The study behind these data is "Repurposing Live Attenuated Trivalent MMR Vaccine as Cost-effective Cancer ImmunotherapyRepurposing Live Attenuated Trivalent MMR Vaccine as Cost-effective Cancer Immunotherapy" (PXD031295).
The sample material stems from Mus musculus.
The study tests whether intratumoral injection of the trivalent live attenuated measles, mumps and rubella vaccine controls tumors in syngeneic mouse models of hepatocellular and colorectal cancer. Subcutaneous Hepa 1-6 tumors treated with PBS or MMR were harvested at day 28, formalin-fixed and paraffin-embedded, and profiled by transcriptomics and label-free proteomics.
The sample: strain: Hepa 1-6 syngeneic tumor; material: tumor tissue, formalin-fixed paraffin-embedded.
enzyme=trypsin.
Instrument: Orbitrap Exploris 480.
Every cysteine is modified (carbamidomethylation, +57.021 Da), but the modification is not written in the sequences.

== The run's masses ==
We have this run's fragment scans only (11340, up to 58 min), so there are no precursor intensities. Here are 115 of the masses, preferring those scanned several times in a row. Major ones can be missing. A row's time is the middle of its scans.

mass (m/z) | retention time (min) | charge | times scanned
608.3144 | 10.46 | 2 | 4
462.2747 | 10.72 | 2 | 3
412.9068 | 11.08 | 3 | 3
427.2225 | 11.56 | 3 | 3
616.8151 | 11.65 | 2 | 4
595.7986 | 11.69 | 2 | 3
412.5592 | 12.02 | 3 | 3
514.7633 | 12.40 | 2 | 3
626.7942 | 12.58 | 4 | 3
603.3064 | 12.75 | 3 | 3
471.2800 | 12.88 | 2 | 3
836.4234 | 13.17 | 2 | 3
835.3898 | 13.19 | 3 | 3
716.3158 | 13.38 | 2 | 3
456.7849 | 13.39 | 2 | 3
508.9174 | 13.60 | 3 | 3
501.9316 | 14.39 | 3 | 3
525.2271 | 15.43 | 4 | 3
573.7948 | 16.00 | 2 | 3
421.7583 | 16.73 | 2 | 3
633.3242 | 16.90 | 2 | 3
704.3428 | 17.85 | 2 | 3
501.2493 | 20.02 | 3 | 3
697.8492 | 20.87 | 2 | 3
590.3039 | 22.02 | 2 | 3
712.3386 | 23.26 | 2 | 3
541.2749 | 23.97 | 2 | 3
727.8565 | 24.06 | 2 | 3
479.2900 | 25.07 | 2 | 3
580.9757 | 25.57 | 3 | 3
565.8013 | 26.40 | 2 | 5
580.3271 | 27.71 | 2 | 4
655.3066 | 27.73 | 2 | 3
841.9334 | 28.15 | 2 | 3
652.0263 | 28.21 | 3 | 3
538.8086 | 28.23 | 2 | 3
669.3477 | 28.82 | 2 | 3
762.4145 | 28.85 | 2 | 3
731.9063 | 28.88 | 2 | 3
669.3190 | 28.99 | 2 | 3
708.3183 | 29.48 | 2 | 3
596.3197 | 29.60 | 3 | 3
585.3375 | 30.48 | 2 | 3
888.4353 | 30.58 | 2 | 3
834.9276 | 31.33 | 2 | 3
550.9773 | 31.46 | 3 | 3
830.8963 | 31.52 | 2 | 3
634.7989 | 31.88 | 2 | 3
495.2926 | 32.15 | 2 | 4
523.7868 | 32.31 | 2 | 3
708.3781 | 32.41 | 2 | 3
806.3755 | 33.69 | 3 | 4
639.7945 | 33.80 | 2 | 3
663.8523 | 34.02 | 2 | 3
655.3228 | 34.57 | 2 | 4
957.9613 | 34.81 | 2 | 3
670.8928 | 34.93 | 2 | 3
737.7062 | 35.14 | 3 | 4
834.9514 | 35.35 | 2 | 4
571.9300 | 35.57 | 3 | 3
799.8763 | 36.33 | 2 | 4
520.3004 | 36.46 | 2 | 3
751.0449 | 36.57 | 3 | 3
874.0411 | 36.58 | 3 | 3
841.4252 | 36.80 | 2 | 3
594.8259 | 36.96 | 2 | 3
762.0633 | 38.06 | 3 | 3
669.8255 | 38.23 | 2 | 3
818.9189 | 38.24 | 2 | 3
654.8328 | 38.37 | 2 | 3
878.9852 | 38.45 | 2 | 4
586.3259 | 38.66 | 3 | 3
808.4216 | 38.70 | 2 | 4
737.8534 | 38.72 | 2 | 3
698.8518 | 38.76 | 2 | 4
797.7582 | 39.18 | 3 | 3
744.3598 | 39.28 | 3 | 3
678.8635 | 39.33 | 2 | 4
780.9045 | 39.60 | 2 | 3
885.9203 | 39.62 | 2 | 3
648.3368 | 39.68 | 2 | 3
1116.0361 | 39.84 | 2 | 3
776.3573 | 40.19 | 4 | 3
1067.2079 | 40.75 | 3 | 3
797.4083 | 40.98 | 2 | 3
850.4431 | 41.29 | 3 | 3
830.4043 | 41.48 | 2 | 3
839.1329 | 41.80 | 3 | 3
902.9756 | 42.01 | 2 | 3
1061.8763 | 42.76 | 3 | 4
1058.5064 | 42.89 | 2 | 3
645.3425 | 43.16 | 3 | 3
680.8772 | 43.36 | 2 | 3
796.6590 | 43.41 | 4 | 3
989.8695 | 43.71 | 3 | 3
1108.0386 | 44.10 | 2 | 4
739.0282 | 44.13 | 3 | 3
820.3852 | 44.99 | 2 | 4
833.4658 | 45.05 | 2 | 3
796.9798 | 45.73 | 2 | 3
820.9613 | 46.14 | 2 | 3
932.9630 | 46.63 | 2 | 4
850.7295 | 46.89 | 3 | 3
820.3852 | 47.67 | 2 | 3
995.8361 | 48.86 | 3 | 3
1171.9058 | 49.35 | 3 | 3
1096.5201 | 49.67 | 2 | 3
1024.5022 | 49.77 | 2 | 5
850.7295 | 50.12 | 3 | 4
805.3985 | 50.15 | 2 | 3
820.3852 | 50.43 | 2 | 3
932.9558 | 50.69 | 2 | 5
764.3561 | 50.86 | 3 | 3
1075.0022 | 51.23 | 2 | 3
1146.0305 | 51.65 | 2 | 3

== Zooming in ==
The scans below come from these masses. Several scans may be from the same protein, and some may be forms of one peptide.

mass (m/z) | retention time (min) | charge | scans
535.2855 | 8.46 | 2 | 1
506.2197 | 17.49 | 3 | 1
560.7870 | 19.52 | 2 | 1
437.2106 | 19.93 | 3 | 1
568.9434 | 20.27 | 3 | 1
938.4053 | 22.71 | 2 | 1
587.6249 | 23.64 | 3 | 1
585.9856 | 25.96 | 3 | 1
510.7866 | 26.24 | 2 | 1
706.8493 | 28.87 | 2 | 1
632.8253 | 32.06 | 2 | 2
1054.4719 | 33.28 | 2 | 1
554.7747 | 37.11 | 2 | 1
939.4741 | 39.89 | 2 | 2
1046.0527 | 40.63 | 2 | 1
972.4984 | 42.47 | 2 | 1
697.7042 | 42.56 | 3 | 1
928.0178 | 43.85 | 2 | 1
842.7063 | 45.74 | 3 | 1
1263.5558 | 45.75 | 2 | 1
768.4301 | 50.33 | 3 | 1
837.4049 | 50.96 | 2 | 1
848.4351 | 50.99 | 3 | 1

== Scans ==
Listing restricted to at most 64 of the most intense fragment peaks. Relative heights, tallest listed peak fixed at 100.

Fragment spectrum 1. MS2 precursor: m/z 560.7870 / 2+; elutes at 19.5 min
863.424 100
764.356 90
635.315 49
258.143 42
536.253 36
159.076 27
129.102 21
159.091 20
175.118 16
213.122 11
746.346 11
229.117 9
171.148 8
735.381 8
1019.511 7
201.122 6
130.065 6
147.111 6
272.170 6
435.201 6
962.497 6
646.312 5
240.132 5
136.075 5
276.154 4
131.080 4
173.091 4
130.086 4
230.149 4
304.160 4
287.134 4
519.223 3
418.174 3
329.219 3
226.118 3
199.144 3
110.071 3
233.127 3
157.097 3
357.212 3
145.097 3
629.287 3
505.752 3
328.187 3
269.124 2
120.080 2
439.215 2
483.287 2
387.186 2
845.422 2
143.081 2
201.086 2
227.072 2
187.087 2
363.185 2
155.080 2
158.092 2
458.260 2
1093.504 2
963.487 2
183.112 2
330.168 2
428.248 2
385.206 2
Rank 1: TGVVEVTMER
Reliability: high
Peaks accounted for: 129.102 internal GV-CO; 131.080 a2; 157.097 internal GV; 158.092 y1-NH3; 159.076 b2; 171.148 internal VV-CO; 175.118 y1; 183.112 internal VT-H2O; 199.144 internal VV; 201.122 internal VT; 229.117 internal VE; 230.149 a3; 240.132 b3-H2O; 258.143 b3; 287.134 y2-NH3; 304.160 y2; 328.187 internal VVE; 329.219 a4; 357.212 b4; 385.206 internal GVVE; 418.174 y3-NH3; 435.201 y3; 519.223 y4-NH3; 536.253 y4; 635.315 y5; 746.346 y6-H2O; 764.356 y6; 845.422 y7-H2O; 863.424 y7; 962.497 y8; 1019.511 y9

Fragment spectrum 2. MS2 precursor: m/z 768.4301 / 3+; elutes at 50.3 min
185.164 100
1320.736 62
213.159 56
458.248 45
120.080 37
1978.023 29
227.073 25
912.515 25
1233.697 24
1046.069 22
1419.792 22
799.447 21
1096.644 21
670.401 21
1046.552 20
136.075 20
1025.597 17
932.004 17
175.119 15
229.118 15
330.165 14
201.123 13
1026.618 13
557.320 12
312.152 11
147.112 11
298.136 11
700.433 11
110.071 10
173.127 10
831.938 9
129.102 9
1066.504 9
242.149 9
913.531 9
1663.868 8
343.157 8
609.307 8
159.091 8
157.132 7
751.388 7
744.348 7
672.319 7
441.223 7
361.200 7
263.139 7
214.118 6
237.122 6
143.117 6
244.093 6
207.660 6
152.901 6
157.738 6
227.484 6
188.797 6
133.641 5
Rank 1: LVLDTVNEVSHALLELVPWR
Reliability: high
Peaks accounted for: 110.071 Imm-H; 159.091 Imm-W; 173.127 internal TV-CO; 175.119 y1; 185.164 a2; 201.123 internal TV; 213.159 b2; 214.118 internal VN; 229.118 internal LD; 244.093 internal NE; 312.152 internal LDT-H2O; 330.165 internal LDT; 343.157 internal VNE; 361.200 y2; 441.223 y3-NH3; 458.248 y3; 557.320 y4; 670.401 y5; 799.447 y6; 831.938 y14++; 912.515 y7; 932.004 y16++; 1025.597 y8; 1046.069 y18++; 1096.644 y9; 1233.697 y10; 1320.736 y11; 1419.792 y12; 1978.023 y17

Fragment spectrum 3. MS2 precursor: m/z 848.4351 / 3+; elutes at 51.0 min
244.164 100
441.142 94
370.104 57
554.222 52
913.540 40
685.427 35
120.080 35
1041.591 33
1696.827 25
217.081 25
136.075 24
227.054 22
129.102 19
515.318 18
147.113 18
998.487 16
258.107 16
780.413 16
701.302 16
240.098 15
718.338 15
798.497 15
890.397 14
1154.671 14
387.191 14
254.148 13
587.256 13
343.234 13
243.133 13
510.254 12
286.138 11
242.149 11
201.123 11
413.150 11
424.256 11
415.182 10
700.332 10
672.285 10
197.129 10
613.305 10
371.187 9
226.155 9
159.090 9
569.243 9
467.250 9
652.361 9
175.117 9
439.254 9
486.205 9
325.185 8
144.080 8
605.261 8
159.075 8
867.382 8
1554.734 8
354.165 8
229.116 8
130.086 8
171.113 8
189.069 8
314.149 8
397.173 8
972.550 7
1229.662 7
Rank 1: ASLDSMLGDLEQELQDLGIATVPK
Reliability: high
Peaks accounted for: 129.102 y1-H2O; 130.086 y1-NH3; 147.113 y1; 159.075 b2; 226.155 y2-H2O; 242.149 internal GIA; 244.164 y2; 254.148 b3-H2O; 286.138 internal LGD; 343.234 y3; 387.191 b4; 415.182 internal GDLE; 515.318 y5; 587.256 b6-H2O; 605.261 b6; 685.427 y7; 700.332 b7-H2O; 718.338 b7; 798.497 y8; 890.397 b9; 913.540 y9; 1041.591 y10; 1154.671 y11

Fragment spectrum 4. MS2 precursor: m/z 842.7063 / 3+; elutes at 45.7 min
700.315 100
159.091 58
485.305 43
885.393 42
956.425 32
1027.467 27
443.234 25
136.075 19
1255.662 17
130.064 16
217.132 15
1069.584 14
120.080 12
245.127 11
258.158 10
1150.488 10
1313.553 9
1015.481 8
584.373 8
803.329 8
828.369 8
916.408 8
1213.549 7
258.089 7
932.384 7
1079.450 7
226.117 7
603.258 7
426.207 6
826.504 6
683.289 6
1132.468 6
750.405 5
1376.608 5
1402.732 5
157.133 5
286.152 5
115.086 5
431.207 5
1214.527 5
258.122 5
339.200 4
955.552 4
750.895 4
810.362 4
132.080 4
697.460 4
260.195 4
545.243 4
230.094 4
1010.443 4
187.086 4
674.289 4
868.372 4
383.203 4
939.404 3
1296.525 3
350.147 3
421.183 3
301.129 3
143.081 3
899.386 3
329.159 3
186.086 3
Rank 1: WVDGSSWNFAYWAAGQPCPGGGR
Reliability: high
Peaks accounted for: 115.086 internal AA-CO; 120.080 Imm-F; 136.075 Imm-Y; 143.081 internal AA; 159.091 Imm-W; 186.086 internal GQ; 226.117 internal QP; 230.094 internal PC-CO; 258.089 internal PC; 258.122 internal WA; 258.158 a2; 286.152 b2; 301.129 internal WN; 329.159 y4-NH3; 350.147 internal YW; 421.183 internal AYW; 426.207 y5-NH3; 443.234 y5; 603.258 y6; 683.289 y7-NH3; 700.315 y7; 828.369 y8; 868.372 y9-NH3; 885.393 y9; 932.384 b8; 939.404 y10-NH3; 956.425 y10; 1010.443 y11-NH3; 1027.467 y11; 1079.450 b9; 1132.468 b10-H2O; 1150.488 b10; 1213.549 y12; 1296.525 b11-NH3; 1313.553 b11; 1376.608 y13
Likely co-fragmented peptide: ALPFWNEEIVPQIK [z=2] - 260.195 y2; 485.305 y4; 584.373 y5; 697.460 y6; 1069.584 y9; 1255.662 y10; 1402.732 y11

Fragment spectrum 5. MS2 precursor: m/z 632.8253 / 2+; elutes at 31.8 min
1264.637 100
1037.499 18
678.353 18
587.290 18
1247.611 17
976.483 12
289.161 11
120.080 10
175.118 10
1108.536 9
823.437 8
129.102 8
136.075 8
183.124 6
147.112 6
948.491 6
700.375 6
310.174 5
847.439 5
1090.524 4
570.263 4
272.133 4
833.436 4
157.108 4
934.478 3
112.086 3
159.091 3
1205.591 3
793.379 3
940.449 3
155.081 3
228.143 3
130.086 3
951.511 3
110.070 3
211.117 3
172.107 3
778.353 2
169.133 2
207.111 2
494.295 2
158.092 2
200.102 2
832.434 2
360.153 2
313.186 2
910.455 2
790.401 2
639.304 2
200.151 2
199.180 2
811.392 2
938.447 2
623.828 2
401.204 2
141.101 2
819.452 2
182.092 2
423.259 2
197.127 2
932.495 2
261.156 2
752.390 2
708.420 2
Rank 1: RAPFDLFENR
Reliability: high
Peaks accounted for: 112.086 Imm-R-NH3; 120.080 Imm-F; 157.108 y1-H2O; 158.092 y1-NH3; 175.118 y1; 200.151 a2; 211.117 b2-NH3; 228.143 b2; 272.133 y2-NH3; 289.161 y2; 360.153 internal PFD; 570.263 b5-NH3; 587.290 b5; 678.353 y5; 700.375 b6; 793.379 y6; 819.452 a7; 847.439 b7; 940.449 y7; 948.491 a8; 976.483 b8; 1037.499 y8; 1090.524 b9; 1108.536 y9; 1264.637 parent
Likely co-fragmented peptide: QALQDTLALYK [z=2] - 147.112 y1; 200.102 b2; 310.174 y2; 313.186 b3; 423.259 y3; 494.295 y4; 708.420 y6; 951.511 y8

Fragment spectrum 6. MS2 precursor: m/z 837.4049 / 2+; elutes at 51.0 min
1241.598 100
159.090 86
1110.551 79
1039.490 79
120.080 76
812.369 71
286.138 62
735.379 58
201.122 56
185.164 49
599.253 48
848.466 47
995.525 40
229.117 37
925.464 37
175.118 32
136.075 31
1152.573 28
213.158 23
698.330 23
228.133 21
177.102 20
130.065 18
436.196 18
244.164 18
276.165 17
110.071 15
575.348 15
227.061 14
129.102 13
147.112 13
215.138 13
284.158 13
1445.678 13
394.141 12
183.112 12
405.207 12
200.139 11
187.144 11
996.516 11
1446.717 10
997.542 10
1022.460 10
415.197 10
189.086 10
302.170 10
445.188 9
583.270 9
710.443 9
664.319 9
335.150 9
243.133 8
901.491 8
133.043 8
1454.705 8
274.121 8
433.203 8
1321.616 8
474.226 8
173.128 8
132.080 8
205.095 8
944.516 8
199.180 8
Rank 1: DLGFMDFICSLVTR
Reliability: high
Peaks accounted for: 120.080 Imm-F; 133.043 Imm-C(cam); 175.118 y1; 177.102 internal GF-CO; 201.122 a2; 205.095 internal GF; 229.117 b2; 274.121 internal IC; 276.165 y2; 286.138 b3; 394.141 internal FMD; 415.197 b4-H2O; 433.203 b4; 575.348 y5; 735.379 y6; 848.466 y7; 995.525 y8; 1110.551 y9; 1241.598 y10; 1445.678 y12
Likely co-fragmented peptide: VISTLTISEIDWLNLNVYTCR [z=3] - 213.158 b2; 335.150 y2; 436.196 y3; 698.330 y5; 812.369 y6; 1039.490 y8; 1152.573 y9

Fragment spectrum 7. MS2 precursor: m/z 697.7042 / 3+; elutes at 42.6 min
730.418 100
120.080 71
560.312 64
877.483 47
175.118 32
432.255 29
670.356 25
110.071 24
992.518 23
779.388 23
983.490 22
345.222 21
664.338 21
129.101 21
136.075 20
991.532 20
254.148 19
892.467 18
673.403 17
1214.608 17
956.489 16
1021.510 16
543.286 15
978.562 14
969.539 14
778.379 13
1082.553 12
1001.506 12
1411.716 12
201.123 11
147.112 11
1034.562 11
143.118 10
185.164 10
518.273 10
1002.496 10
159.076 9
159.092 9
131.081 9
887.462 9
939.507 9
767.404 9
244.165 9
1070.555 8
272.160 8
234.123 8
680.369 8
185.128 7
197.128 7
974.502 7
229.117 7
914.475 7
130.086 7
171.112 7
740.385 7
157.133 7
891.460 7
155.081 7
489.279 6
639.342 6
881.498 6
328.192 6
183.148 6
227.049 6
Rank 1: GTLASIHSFSVNFGIQSAVR
Reliability: high
Peaks accounted for: 110.071 Imm-H; 120.080 Imm-F; 131.081 a2; 143.118 internal GI-CO; 157.133 internal LA-CO; 159.076 b2; 171.112 internal GI; 175.118 y1; 185.128 internal LA; 201.123 internal SI; 244.165 a3; 254.148 b3-H2O; 272.160 b3; 328.192 y3-NH3; 345.222 y3; 432.255 y4; 543.286 y5-NH3; 560.312 y5; 673.403 y6; 680.369 b7; 730.418 y7; 767.404 b8; 877.483 y8; 914.475 b9; 974.502 y9-NH3; 983.490 b10-H2O; 991.532 y9; 1001.506 b10; 1082.553 b11-H2O; 1214.608 b12; 1411.716 y13

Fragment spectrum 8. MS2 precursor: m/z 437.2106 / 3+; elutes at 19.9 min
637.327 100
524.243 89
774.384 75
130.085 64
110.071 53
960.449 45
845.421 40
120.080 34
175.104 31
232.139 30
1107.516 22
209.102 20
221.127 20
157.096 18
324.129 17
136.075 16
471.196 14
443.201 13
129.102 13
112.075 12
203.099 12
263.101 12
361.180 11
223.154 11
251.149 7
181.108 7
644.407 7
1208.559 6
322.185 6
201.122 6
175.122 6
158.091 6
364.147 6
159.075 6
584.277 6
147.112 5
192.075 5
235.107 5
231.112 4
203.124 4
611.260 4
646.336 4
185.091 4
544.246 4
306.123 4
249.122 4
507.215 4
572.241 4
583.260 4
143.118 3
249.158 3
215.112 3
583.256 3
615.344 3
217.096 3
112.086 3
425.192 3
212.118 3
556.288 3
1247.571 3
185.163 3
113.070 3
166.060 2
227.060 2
Rank 1: TTFDAHIYEGR
Reliability: high
Peaks accounted for: 110.071 Imm-H; 112.086 Imm-R-NH3; 120.080 Imm-F; 136.075 Imm-Y; 158.091 y1-NH3; 175.104 a2; 181.108 internal AH-CO; 185.091 b2-H2O; 203.099 b2; 209.102 internal AH; 215.112 y2-NH3; 221.127 internal TF-CO; 223.154 internal HI-CO; 231.112 internal TF-H2O; 232.139 y2; 235.107 internal FD-CO; 249.122 internal TF; 251.149 internal HI; 263.101 internal FD; 322.185 internal AHI; 324.129 internal DAH; 361.180 y3; 364.147 internal TFD; 471.196 internal FDAH; 507.215 y4-NH3; 524.243 y4; 637.327 y5; 774.384 y6; 845.421 y7; 960.449 y8; 1107.516 y9; 1208.559 y10

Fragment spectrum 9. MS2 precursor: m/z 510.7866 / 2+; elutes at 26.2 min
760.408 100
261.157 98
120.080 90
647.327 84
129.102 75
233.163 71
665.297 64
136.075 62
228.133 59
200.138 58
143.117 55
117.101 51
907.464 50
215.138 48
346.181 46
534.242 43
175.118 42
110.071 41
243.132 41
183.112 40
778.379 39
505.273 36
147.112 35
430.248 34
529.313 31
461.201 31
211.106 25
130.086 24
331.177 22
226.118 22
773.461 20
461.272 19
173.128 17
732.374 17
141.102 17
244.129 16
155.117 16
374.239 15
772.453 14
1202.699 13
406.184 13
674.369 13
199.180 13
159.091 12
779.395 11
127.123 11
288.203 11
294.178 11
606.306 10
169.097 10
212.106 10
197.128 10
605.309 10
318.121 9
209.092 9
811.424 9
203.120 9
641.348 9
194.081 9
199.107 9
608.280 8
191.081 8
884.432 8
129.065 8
Rank 1: LFIIQACR
Reliability: fairly high
Peaks accounted for: 120.080 Imm-F; 175.118 y1; 233.163 a2; 261.157 b2; 318.121 y2-NH3; 374.239 b3; 406.184 y3; 534.242 y4; 647.327 y5; 760.408 y6; 907.464 y7

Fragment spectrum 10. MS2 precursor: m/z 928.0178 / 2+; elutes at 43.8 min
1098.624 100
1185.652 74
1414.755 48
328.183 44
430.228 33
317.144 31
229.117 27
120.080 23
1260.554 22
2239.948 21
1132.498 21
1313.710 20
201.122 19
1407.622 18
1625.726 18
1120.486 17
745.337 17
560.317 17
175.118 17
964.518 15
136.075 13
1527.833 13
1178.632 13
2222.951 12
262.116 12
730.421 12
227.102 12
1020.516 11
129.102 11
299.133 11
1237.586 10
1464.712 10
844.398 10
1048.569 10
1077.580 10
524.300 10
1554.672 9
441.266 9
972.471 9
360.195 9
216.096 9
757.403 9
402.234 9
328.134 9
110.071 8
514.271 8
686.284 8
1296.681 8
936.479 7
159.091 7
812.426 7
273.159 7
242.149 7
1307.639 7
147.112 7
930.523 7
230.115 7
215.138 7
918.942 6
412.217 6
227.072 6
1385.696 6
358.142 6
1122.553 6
Rank 1: DIVLTQSPASLAVSLGQR
Reliability: high
Peaks accounted for: 175.118 y1; 201.122 a2; 215.138 internal LT; 216.096 internal QS; 229.117 b2; 299.133 internal TQS-H2O; 317.144 internal TQS; 328.183 b3; 360.195 y3; 430.228 internal LTQS; 441.266 b4; 524.300 b5-H2O; 560.317 y5; 730.421 y7; 757.403 b7; 930.523 y9; 1098.624 y11; 1178.632 b12-H2O; 1185.652 y12; 1296.681 y13-NH3; 1313.710 y13; 1414.755 y14; 1527.833 y15

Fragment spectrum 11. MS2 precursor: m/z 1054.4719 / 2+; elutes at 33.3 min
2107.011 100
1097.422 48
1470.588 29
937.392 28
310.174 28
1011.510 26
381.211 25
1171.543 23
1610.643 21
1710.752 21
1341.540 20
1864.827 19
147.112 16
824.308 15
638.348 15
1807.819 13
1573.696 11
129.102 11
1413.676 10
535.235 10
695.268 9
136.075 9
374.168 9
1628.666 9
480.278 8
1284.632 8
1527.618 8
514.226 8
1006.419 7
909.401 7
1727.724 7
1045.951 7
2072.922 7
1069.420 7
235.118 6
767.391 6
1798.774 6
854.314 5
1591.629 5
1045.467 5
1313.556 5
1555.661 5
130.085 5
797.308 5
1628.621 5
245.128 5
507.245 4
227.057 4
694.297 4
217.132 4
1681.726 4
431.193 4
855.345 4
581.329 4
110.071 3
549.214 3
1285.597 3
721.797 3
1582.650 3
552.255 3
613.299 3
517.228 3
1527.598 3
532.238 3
Rank 1: GWGPHCEICPFEGTVAYK
Reliability: high
Peaks accounted for: 110.071 Imm-H; 129.102 y1-H2O; 130.085 y1-NH3; 136.075 Imm-Y; 147.112 y1; 217.132 internal PF-CO; 235.118 internal PH; 245.128 internal PF; 310.174 y2; 374.168 internal PFE; 381.211 y3; 431.193 internal PFEG; 480.278 y4; 507.245 a5; 517.228 b5-H2O; 532.238 internal PFEGT; 535.235 b5; 549.214 b9++; 581.329 y5; 638.348 y6; 695.268 b6; 767.391 y7; 797.308 internal PHCEIC; 824.308 b7; 909.401 a8; 937.392 b8; 1011.510 y9; 1045.467 parent-H2O++; 1045.951 parent-NH3++; 1097.422 b9; 1171.543 y10; 1284.632 y11; 1313.556 a11; 1341.540 b11; 1413.676 y12; 1470.588 b12; 1527.618 b13; 1555.661 y13-H2O; 1573.696 y13; 1610.643 b14-H2O; 1628.666 b14; 1710.752 y14; 1727.724 b15; 1798.774 b16; 1807.819 y15; 1864.827 y16

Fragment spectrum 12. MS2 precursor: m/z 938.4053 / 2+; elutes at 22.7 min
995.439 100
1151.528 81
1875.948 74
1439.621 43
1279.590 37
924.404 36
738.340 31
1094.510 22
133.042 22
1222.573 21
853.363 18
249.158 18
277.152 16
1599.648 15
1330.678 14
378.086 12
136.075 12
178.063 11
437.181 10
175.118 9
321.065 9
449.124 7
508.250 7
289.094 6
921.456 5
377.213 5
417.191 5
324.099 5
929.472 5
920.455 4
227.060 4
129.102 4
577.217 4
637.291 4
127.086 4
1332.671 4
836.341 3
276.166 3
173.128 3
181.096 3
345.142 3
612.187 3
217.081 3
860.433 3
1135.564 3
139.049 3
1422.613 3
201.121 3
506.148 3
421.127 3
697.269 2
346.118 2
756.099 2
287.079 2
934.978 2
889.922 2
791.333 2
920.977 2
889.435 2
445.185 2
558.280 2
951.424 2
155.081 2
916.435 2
Rank 1: IYCCGAGVAADTEMTTR
Reliability: high
Peaks accounted for: 133.042 Imm-C(cam); 136.075 Imm-Y; 175.118 y1; 217.081 internal DT; 249.158 a2; 276.166 y2; 277.152 b2; 289.094 internal CGA; 321.065 internal CC; 324.099 internal YC; 346.118 internal CGAG; 377.213 y3; 378.086 internal CCG; 437.181 b3; 449.124 internal CCGA; 508.250 y4; 637.291 y5; 738.340 y6; 836.341 y7-NH3; 853.363 y7; 924.404 y8; 995.439 y9; 1094.510 y10; 1151.528 y11; 1222.573 y12; 1279.590 y13; 1439.621 y14; 1599.648 y15

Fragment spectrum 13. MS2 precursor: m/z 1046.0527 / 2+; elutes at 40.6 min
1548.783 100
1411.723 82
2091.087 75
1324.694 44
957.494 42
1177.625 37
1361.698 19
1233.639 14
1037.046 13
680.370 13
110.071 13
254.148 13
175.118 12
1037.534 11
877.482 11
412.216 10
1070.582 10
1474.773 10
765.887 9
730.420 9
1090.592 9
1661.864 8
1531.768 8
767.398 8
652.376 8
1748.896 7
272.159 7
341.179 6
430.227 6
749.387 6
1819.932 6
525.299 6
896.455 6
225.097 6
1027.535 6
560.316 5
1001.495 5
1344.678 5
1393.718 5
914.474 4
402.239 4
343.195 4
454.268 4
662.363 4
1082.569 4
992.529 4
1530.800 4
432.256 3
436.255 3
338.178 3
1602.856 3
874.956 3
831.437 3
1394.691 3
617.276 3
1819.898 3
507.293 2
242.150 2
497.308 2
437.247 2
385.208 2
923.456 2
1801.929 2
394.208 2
Same neutral mass as scan 7, in a different charge state, but 2 min earlier. Shared peaks include scan 7's b9, b10, y1, y4, y5, y7, y8 and y13.
Rank 1: GTLASIHSFSVNFGIQSAVR
Reliability: high
Peaks accounted for: 110.071 Imm-H; 175.118 y1; 225.097 internal HS; 242.150 internal IQ; 254.148 b3-H2O; 272.159 b3; 338.178 internal SIH; 343.195 b4; 412.216 b5-H2O; 430.227 b5; 432.256 y4; 525.299 b6-H2O; 560.316 y5; 652.376 a7; 662.363 b7-H2O; 680.370 b7; 730.420 y7; 749.387 b8-H2O; 765.887 y14-H2O++; 767.398 b8; 831.437 y15++; 874.956 y16++; 877.482 y8; 896.455 b9-H2O; 914.474 b9; 1001.495 b10; 1037.046 parent-H2O++; 1037.534 parent-NH3++; 1090.592 y10; 1177.625 y11; 1324.694 y12; 1393.718 y13-H2O; 1394.691 y13-NH3; 1411.723 y13; 1531.768 b15; 1548.783 y14; 1661.864 y15; 1748.896 y16; 1801.929 y17-H2O; 1819.932 y17; 2091.087 parent

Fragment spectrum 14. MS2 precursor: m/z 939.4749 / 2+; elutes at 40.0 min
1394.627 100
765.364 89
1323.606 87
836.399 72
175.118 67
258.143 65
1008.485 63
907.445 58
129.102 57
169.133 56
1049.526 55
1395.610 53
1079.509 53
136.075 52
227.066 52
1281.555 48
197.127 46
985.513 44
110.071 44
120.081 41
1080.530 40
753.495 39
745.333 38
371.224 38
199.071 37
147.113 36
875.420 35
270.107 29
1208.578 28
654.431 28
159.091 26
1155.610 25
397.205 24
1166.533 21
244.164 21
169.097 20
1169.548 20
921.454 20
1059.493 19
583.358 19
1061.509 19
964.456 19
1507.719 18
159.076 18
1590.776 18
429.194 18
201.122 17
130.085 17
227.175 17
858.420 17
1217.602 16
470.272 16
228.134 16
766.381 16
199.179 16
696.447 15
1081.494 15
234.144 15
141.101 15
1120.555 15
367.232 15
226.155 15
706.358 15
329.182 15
Rank 1: SAVLLADEATAAPMFTNR
Reliability: high
Peaks accounted for: 120.081 Imm-F; 159.076 b2; 175.118 y1; 258.143 b3; 371.224 b4; 429.194 internal LADE; 765.364 y6; 836.399 y7; 907.445 y8; 1008.485 y9; 1061.509 y10-H2O; 1079.509 y10; 1208.578 y11; 1323.606 y12; 1394.627 y13; 1507.719 y14

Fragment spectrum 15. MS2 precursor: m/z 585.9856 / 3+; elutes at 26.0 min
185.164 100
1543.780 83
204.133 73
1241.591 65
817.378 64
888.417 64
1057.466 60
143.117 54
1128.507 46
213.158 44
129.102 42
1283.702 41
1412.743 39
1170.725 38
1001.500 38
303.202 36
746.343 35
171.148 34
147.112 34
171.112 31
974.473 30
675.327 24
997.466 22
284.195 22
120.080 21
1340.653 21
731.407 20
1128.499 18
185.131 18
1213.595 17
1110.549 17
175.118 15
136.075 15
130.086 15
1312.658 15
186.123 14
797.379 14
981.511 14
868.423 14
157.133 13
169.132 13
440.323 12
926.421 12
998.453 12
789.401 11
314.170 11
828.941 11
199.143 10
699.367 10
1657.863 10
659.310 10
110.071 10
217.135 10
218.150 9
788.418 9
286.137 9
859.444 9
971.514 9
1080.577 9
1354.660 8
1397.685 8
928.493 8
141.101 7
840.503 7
Rank 1: VLMEGVRPSNADALVGK
Reliability: high
Peaks accounted for: 129.102 y1-H2O; 130.086 y1-NH3; 147.112 y1; 185.164 a2; 186.123 y2-H2O; 204.133 y2; 213.158 b2; 284.195 internal ALV; 286.137 internal EGV; 303.202 y3; 828.941 y16++; 971.514 y10; 1283.702 y13; 1312.658 a13; 1340.653 b13; 1412.743 y14; 1543.780 y15

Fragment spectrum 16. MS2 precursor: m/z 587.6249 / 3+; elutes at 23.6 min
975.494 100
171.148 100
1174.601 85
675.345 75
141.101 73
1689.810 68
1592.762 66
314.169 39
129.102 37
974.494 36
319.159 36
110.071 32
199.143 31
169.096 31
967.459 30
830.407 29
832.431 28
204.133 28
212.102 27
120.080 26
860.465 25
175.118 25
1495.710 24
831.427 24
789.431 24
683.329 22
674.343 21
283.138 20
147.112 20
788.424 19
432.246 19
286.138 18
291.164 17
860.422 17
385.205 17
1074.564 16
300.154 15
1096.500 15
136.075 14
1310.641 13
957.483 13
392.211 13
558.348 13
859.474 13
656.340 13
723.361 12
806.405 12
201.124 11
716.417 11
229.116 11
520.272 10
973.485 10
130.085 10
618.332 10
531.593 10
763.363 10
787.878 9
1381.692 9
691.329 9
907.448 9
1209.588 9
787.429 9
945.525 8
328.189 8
Rank 1: APPNATLEHFYQTSGK
Reliability: high
Peaks accounted for: 110.071 Imm-H; 120.080 Imm-F; 129.102 y1-H2O; 130.085 y1-NH3; 136.075 Imm-Y; 141.101 a2; 147.112 y1; 169.096 b2; 204.133 y2; 283.138 internal PNA; 291.164 y3; 392.211 y4; 520.272 y5; 531.593 y14+++; 683.329 y6; 787.878 y14-H2O++; 830.407 y7; 967.459 y8; 1096.500 y9; 1209.588 y10; 1310.641 y11; 1495.710 y13; 1592.762 y14; 1689.810 y15

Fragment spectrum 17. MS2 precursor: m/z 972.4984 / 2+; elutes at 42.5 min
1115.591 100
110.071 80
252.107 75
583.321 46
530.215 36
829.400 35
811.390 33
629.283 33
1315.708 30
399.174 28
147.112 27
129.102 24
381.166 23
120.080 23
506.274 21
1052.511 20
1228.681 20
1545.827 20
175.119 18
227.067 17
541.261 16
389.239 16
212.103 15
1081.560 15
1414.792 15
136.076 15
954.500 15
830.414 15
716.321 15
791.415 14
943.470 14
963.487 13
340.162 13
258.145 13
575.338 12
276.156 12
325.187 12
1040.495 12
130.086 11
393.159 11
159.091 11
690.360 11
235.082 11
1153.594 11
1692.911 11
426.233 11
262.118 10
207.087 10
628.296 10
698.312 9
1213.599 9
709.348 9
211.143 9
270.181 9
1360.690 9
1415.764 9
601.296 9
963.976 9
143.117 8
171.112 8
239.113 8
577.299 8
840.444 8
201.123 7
Rank 1: HNFMVSLPNITDSVIEK
Reliability: high
Peaks accounted for: 110.071 Imm-H; 120.080 Imm-F; 129.102 y1-H2O; 130.086 y1-NH3; 147.112 y1; 201.123 internal SL; 211.143 internal LP; 212.103 internal PN; 235.082 b2-NH3; 252.107 b2; 258.145 y2-H2O; 262.118 internal NF; 276.156 y2; 325.187 internal LPN; 381.166 b3-H2O; 389.239 y3; 393.159 internal NFM; 399.174 b3; 426.233 internal PNIT; 530.215 b4; 541.261 internal PNITD; 575.338 y5; 577.299 b10++; 628.296 internal PNITDS; 629.283 b5; 690.360 y6; 698.312 b6-H2O; 716.321 b6; 791.415 y7; 811.390 b7-H2O; 829.400 b7; 963.487 parent-H2O++; 963.976 parent-NH3++; 1040.495 b9; 1115.591 y10; 1153.594 b10; 1228.681 y11; 1315.708 y12; 1414.792 y13; 1545.827 y14; 1692.911 y15

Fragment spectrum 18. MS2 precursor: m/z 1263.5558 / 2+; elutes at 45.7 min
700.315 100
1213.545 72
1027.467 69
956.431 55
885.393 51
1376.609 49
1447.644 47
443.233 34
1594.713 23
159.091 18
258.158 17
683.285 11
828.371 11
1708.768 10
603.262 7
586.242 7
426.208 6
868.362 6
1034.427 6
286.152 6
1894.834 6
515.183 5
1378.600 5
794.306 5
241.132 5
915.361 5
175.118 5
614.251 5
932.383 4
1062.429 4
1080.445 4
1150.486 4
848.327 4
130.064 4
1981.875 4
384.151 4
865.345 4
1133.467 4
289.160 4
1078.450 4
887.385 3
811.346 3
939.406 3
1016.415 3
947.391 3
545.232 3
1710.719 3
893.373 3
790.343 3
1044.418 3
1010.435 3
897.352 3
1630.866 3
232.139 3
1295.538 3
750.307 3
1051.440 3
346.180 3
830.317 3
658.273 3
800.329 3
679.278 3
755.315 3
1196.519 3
The same neutral mass as scan 4, in a different charge state and at about the same time. The peaks in common include scan 4's y6, y7, y8, y9, y10, y11, y12 and y13.
Rank 1: WVDGSSWNFAYWAAGQPCPGGGR
Reliability: high
Peaks accounted for: 159.091 Imm-W; 175.118 y1; 232.139 y2; 258.158 a2; 286.152 b2; 289.160 y3; 346.180 y4; 426.208 y5-NH3; 443.233 y5; 545.232 b5; 586.242 y6-NH3; 603.262 y6; 614.251 b6-H2O; 683.285 y7-NH3; 700.315 y7; 800.329 b7-H2O; 811.346 y8-NH3; 828.371 y8; 868.362 y9-NH3; 885.393 y9; 915.361 b8-NH3; 932.383 b8; 939.406 y10-NH3; 956.431 y10; 1010.435 y11-NH3; 1027.467 y11; 1062.429 b9-NH3; 1133.467 b10-NH3; 1150.486 b10; 1196.519 y12-NH3; 1213.545 y12; 1295.538 b11-H2O; 1376.609 y13; 1447.644 y14; 1594.713 y15; 1708.768 y16; 1894.834 y17; 1981.875 y18

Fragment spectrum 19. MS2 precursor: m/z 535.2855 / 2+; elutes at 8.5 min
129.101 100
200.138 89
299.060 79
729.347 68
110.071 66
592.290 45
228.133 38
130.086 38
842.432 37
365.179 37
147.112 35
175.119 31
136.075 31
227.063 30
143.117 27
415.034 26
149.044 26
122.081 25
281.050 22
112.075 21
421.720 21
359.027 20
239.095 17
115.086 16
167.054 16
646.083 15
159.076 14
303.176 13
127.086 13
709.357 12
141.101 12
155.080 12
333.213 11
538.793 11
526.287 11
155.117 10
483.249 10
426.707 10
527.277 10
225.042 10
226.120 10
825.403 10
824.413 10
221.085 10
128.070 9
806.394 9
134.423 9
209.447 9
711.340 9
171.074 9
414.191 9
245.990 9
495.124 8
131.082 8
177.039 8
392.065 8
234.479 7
Rank 1: NIIHGSDSVK
Reliability: high
Peaks accounted for: 110.071 Imm-H; 129.101 y1-H2O; 130.086 y1-NH3; 147.112 y1; 200.138 a2; 228.133 b2; 333.213 y3; 365.179 y7++; 421.720 y8++; 592.290 y6; 711.340 y7-H2O; 729.347 y7; 825.403 y8-NH3; 842.432 y8

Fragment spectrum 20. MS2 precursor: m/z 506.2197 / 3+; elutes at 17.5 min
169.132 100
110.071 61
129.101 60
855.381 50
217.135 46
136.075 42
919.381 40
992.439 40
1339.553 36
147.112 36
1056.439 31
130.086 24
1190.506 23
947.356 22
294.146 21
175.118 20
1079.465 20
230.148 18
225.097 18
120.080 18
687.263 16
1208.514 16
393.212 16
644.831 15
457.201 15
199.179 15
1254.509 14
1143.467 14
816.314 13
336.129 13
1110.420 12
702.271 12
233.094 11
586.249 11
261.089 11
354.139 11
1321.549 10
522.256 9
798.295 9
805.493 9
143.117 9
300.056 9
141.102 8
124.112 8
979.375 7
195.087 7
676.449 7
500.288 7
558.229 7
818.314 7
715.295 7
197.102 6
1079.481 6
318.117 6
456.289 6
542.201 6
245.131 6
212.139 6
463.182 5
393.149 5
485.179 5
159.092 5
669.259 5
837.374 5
Rank 1: LMESHGFEEYM(+15.99)K
Reliability: high
Peaks accounted for: 110.071 Imm-H; 120.080 Imm-F; 129.101 y1-H2O; 130.086 y1-NH3; 136.075 Imm-Y; 147.112 y1; 217.135 a2; 230.148 y2-CH4SO; 245.131 b2; 294.146 y2; 336.129 internal ESH-H2O; 354.139 internal ESH; 393.212 y3-CH4SO; 463.182 internal GFEE; 485.179 internal MESH; 522.256 y4-CH4SO; 586.249 y4; 702.271 y11++; 715.295 y5; 855.381 y7-CH4SO; 919.381 y7; 992.439 y8-CH4SO; 1056.439 y8; 1143.467 y9; 1208.514 y10-CH4SO; 1254.509 y10-H2O; 1339.553 y11-CH4SO

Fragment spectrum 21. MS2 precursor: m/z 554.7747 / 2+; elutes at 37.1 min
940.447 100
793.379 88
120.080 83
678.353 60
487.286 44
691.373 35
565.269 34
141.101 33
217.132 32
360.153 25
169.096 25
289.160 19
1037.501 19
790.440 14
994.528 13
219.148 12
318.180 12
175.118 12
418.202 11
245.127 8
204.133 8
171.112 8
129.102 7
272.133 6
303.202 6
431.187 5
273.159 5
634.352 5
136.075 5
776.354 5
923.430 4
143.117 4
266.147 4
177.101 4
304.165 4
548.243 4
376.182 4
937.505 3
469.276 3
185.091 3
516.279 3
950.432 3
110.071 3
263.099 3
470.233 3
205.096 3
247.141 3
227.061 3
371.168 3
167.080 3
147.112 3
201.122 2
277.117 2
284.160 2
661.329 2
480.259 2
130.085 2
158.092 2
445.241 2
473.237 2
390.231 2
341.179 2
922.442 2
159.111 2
Against scan 5, this peptide measures about 156.10 Da lighter. The peaks in common include that scan's y1, y2, y5, y6, y7 and y8. Shifted by that mass: that scan's b5 to 431.187 (b4 here).
Rank 1: APFDLFENR
Reliability: high
Peaks accounted for: 120.080 Imm-F; 141.101 a2; 158.092 y1-NH3; 169.096 b2; 175.118 y1; 217.132 internal PF-CO; 245.127 internal PF; 263.099 internal FD; 272.133 y2-NH3; 277.117 internal FE; 289.160 y2; 360.153 internal PFD; 376.182 internal FDL; 418.202 y3; 431.187 b4; 473.237 internal PFDL; 548.243 y4-NH3; 565.269 y4; 661.329 y5-NH3; 678.353 y5; 776.354 y6-NH3; 793.379 y6; 922.442 y7-H2O; 940.447 y7; 1037.501 y8

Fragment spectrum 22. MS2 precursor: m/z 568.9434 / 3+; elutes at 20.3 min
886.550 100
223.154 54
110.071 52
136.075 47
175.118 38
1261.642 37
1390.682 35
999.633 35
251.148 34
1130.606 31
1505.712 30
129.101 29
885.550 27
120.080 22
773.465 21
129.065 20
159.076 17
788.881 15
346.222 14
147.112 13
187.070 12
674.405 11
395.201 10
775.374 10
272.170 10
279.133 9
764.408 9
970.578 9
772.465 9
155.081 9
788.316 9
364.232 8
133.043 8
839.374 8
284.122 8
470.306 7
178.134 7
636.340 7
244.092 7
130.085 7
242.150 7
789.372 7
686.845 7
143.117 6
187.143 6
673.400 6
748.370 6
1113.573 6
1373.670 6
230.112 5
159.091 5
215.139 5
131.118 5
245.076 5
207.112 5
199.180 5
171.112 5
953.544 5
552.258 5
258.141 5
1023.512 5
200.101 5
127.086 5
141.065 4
Rank 1: GAADEMCSSGLRPVVR
Reliability: high
Peaks accounted for: 129.065 b2; 133.043 Imm-C(cam); 175.118 y1; 200.101 b3; 258.141 internal SGL; 470.306 y4; 686.845 y12-H2O++; 788.881 y14++; 953.544 y9-NH3; 970.578 y9; 1113.573 y10-NH3; 1130.606 y10; 1261.642 y11; 1373.670 y12-NH3; 1390.682 y12; 1505.712 y13

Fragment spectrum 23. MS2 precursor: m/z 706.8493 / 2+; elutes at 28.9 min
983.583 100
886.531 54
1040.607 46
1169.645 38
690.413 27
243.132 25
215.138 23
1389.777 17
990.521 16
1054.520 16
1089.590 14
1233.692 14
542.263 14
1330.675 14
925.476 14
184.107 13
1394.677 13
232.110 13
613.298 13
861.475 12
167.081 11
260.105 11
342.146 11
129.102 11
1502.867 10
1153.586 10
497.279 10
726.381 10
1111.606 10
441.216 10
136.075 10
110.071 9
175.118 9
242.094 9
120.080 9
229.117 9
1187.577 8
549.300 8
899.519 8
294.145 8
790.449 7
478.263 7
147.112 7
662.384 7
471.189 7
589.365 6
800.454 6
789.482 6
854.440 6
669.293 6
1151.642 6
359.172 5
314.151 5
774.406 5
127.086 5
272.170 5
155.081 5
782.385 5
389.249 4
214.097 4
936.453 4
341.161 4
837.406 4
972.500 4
Rank 1: QMVEAQLATFM(+15.99)K
Reliability: high
Peaks accounted for: 120.080 Imm-F; 129.102 y1-H2O; 147.112 y1; 232.110 a2; 242.094 b2-H2O; 260.105 b2; 294.145 y2; 341.161 b3-H2O; 342.146 b3-NH3; 359.172 b3; 441.216 y3; 471.189 b4-NH3; 478.263 y4-CH4SO; 542.263 y4; 549.300 y5-CH4SO; 613.298 y5; 662.384 y6-CH4SO; 669.293 b6-H2O; 726.381 y6; 782.385 b7-H2O; 837.406 y7-NH3; 854.440 y7; 861.475 y8-CH4SO; 925.476 y8; 990.521 y9-CH4SO; 1054.520 y9; 1089.590 y10-CH4SO; 1153.586 y10
Likely co-fragmented peptide: LEEGPPVTTVLTR [z=2] - 175.118 y1; 243.132 b2; 389.249 y3; 589.365 y5; 690.413 y6; 789.482 y7; 886.531 y8; 983.583 y9; 1040.607 y10; 1169.645 y11

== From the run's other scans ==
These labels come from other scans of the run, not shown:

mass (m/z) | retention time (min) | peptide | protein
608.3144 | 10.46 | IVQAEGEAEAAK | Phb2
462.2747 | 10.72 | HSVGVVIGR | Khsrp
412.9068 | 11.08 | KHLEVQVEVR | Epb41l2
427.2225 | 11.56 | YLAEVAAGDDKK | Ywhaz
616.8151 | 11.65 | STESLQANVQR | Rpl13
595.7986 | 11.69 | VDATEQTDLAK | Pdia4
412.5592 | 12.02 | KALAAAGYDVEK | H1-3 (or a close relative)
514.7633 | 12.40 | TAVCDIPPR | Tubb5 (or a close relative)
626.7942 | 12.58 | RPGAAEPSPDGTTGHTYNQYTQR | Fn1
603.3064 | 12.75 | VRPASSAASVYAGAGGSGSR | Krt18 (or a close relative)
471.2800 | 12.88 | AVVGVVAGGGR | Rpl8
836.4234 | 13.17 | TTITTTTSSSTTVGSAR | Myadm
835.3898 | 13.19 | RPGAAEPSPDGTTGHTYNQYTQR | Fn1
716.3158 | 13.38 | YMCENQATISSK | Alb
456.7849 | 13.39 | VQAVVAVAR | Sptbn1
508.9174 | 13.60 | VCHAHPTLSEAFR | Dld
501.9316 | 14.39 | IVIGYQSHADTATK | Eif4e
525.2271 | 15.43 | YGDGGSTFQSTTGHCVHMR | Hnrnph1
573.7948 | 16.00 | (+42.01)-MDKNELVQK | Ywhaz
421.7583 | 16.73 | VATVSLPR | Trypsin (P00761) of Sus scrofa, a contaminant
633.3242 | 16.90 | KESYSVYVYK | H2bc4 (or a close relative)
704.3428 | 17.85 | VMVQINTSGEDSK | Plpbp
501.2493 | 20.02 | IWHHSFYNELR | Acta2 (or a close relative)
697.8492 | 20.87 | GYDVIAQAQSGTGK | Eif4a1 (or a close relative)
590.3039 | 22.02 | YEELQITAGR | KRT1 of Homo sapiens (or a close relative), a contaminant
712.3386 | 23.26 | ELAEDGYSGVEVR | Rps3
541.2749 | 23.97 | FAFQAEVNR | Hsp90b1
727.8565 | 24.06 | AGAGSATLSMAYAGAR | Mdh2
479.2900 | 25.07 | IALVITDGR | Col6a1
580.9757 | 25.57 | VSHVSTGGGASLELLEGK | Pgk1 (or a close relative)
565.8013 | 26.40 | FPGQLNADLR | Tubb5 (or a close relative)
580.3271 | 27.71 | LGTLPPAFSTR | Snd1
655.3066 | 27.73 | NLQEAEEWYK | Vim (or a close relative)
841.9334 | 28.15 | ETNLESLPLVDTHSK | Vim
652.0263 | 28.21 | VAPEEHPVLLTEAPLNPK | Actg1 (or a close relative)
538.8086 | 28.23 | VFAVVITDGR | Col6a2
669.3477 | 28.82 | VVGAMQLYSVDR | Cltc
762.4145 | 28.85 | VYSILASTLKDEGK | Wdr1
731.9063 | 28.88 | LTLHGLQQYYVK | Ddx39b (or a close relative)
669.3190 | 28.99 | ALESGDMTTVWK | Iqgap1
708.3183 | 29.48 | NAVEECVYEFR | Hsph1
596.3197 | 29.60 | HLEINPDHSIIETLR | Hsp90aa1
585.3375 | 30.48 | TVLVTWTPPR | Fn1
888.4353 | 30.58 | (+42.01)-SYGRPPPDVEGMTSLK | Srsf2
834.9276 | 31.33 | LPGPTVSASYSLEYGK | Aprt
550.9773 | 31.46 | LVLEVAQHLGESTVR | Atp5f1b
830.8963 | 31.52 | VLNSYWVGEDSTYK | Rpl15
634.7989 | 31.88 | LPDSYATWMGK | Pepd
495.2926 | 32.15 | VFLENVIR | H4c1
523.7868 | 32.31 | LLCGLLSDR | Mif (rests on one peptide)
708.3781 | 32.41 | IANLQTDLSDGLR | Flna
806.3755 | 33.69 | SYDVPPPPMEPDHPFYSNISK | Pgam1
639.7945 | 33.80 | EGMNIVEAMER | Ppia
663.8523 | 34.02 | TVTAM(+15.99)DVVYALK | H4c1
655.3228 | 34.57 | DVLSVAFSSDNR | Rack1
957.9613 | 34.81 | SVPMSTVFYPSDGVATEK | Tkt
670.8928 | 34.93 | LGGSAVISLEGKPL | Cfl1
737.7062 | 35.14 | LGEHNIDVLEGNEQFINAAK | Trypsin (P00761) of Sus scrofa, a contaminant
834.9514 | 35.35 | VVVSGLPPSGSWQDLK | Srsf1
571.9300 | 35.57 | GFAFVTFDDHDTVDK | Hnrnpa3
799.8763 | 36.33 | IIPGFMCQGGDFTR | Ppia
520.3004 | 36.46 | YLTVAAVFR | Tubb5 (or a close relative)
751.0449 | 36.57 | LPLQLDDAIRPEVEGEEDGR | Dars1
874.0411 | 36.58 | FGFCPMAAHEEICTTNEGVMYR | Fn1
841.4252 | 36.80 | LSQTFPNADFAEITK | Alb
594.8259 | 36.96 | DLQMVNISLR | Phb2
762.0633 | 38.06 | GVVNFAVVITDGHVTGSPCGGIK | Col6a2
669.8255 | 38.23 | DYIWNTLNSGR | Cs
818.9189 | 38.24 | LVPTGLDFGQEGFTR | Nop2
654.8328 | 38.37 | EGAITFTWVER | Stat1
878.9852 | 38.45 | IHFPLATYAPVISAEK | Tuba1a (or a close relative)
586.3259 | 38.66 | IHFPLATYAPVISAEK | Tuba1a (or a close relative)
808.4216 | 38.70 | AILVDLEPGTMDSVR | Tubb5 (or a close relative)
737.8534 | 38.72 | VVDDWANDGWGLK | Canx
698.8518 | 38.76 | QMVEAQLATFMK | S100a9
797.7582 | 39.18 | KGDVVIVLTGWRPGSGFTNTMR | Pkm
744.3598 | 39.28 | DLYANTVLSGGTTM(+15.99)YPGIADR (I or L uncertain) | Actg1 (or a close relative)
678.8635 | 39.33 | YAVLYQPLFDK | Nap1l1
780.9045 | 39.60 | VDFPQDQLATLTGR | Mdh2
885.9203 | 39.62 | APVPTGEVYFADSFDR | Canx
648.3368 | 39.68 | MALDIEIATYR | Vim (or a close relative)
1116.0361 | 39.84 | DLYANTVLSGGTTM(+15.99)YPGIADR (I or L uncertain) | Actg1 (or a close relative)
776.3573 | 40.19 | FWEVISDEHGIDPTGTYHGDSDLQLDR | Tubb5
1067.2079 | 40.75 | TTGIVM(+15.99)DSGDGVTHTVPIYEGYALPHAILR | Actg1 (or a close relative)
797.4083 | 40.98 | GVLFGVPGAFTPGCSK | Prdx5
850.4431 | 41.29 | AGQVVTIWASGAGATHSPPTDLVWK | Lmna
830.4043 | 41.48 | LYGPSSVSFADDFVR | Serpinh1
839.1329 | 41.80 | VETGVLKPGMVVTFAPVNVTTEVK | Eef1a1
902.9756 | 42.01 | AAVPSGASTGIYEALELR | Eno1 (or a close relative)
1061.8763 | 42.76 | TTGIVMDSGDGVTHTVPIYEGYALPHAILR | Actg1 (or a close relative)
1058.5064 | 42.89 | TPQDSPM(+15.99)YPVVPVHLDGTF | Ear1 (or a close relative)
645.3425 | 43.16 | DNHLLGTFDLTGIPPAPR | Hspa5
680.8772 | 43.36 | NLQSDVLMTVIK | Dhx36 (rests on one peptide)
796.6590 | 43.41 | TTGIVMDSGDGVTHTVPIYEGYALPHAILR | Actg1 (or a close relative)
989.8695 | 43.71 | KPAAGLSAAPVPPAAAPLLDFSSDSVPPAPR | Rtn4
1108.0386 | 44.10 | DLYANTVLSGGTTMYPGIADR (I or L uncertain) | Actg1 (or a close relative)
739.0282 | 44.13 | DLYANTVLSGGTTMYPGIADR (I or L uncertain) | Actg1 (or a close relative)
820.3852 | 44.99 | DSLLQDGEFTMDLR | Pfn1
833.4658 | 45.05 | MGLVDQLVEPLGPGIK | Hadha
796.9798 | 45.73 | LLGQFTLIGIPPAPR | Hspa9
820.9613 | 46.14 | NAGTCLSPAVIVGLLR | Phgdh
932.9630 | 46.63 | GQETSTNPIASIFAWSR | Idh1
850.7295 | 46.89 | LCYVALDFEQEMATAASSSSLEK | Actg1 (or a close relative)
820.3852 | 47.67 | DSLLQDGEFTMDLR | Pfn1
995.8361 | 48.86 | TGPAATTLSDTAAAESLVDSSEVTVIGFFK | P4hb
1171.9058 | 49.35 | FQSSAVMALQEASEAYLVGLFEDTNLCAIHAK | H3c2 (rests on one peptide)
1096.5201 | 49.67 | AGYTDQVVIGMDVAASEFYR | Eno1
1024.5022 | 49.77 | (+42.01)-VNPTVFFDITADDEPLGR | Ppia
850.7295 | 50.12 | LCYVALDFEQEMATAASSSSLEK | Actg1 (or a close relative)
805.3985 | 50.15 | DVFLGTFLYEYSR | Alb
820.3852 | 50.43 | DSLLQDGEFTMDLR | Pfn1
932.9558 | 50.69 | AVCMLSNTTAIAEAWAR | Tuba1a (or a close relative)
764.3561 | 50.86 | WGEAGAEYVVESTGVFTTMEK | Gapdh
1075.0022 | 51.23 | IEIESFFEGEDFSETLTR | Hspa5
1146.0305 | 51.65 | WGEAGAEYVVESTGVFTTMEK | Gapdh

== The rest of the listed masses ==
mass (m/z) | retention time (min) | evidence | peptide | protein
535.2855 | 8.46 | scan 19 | NIIHGSDSVK | Nme1
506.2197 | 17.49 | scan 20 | LMESHGFEEYM(+15.99)K | Fabp5
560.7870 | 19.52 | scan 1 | TGVVEVTMER | Iigp1
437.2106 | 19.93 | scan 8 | TTFDAHIYEGR | Prkcd
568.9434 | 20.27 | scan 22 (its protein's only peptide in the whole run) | GAADEMCSSGLRPVVR | Birc6 (rests on one peptide)
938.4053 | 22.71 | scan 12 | IYCCGAGVAADTEMTTR | Psmb10
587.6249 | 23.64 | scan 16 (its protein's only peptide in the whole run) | APPNATLEHFYQTSGK | Cers2 (rests on one peptide)
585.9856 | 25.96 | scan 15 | VLMEGVRPSNADALVGK | C3
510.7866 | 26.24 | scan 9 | LFIIQACR | Casp3 (or a close relative)
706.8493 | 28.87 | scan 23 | QMVEAQLATFM(+15.99)K | S100a9
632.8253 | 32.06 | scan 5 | RAPFDLFENR | Hsp90aa1
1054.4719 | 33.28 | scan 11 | GWGPHCEICPFEGTVAYK | Fbn1
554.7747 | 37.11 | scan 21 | APFDLFENR | Hsp90aa1
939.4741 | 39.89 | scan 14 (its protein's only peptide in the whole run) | SAVLLADEATAAPMFTNR | Akap13 (rests on one peptide)
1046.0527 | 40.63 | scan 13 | GTLASIHSFSVNFGIQSAVR | Prg2
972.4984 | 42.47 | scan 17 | HNFMVSLPNITDSVIEK | Iigp1
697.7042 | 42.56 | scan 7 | GTLASIHSFSVNFGIQSAVR | Prg2
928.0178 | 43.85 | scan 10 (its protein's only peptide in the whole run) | DIVLTQSPASLAVSLGQR | Ig kappa chain V-III region PC 7769 (P01669) (rests on one peptide)
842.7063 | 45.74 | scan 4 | WVDGSSWNFAYWAAGQPCPGGGR | Prg2
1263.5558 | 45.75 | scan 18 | WVDGSSWNFAYWAAGQPCPGGGR | Prg2
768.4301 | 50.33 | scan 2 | LVLDTVNEVSHALLELVPWR | Macf1
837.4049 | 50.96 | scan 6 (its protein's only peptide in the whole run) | DLGFMDFICSLVTR | Heatr1 (rests on one peptide)
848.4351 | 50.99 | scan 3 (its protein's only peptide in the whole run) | ASLDSMLGDLEQELQDLGIATVPK | Lpxn (rests on one peptide)

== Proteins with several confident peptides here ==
- Scans 1 and 17: 2 peptides of Interferon-inducible GTPase 1 (Iigp1, Q9QZ85). These scans cover residues 102-111 and 257-273 of its 413 residues.
- Scans 4, 7, 13 and 18: 2 peptides of Bone marrow proteoglycan (Prg2, Q61878). These scans cover residues 132-151 and 175-197 of its 223 residues.
- Scans 5 and 21: 2 peptides of Heat shock protein HSP 90-alpha (Hsp90aa1, P07901). These scans cover residues 347-356 of its 733 residues.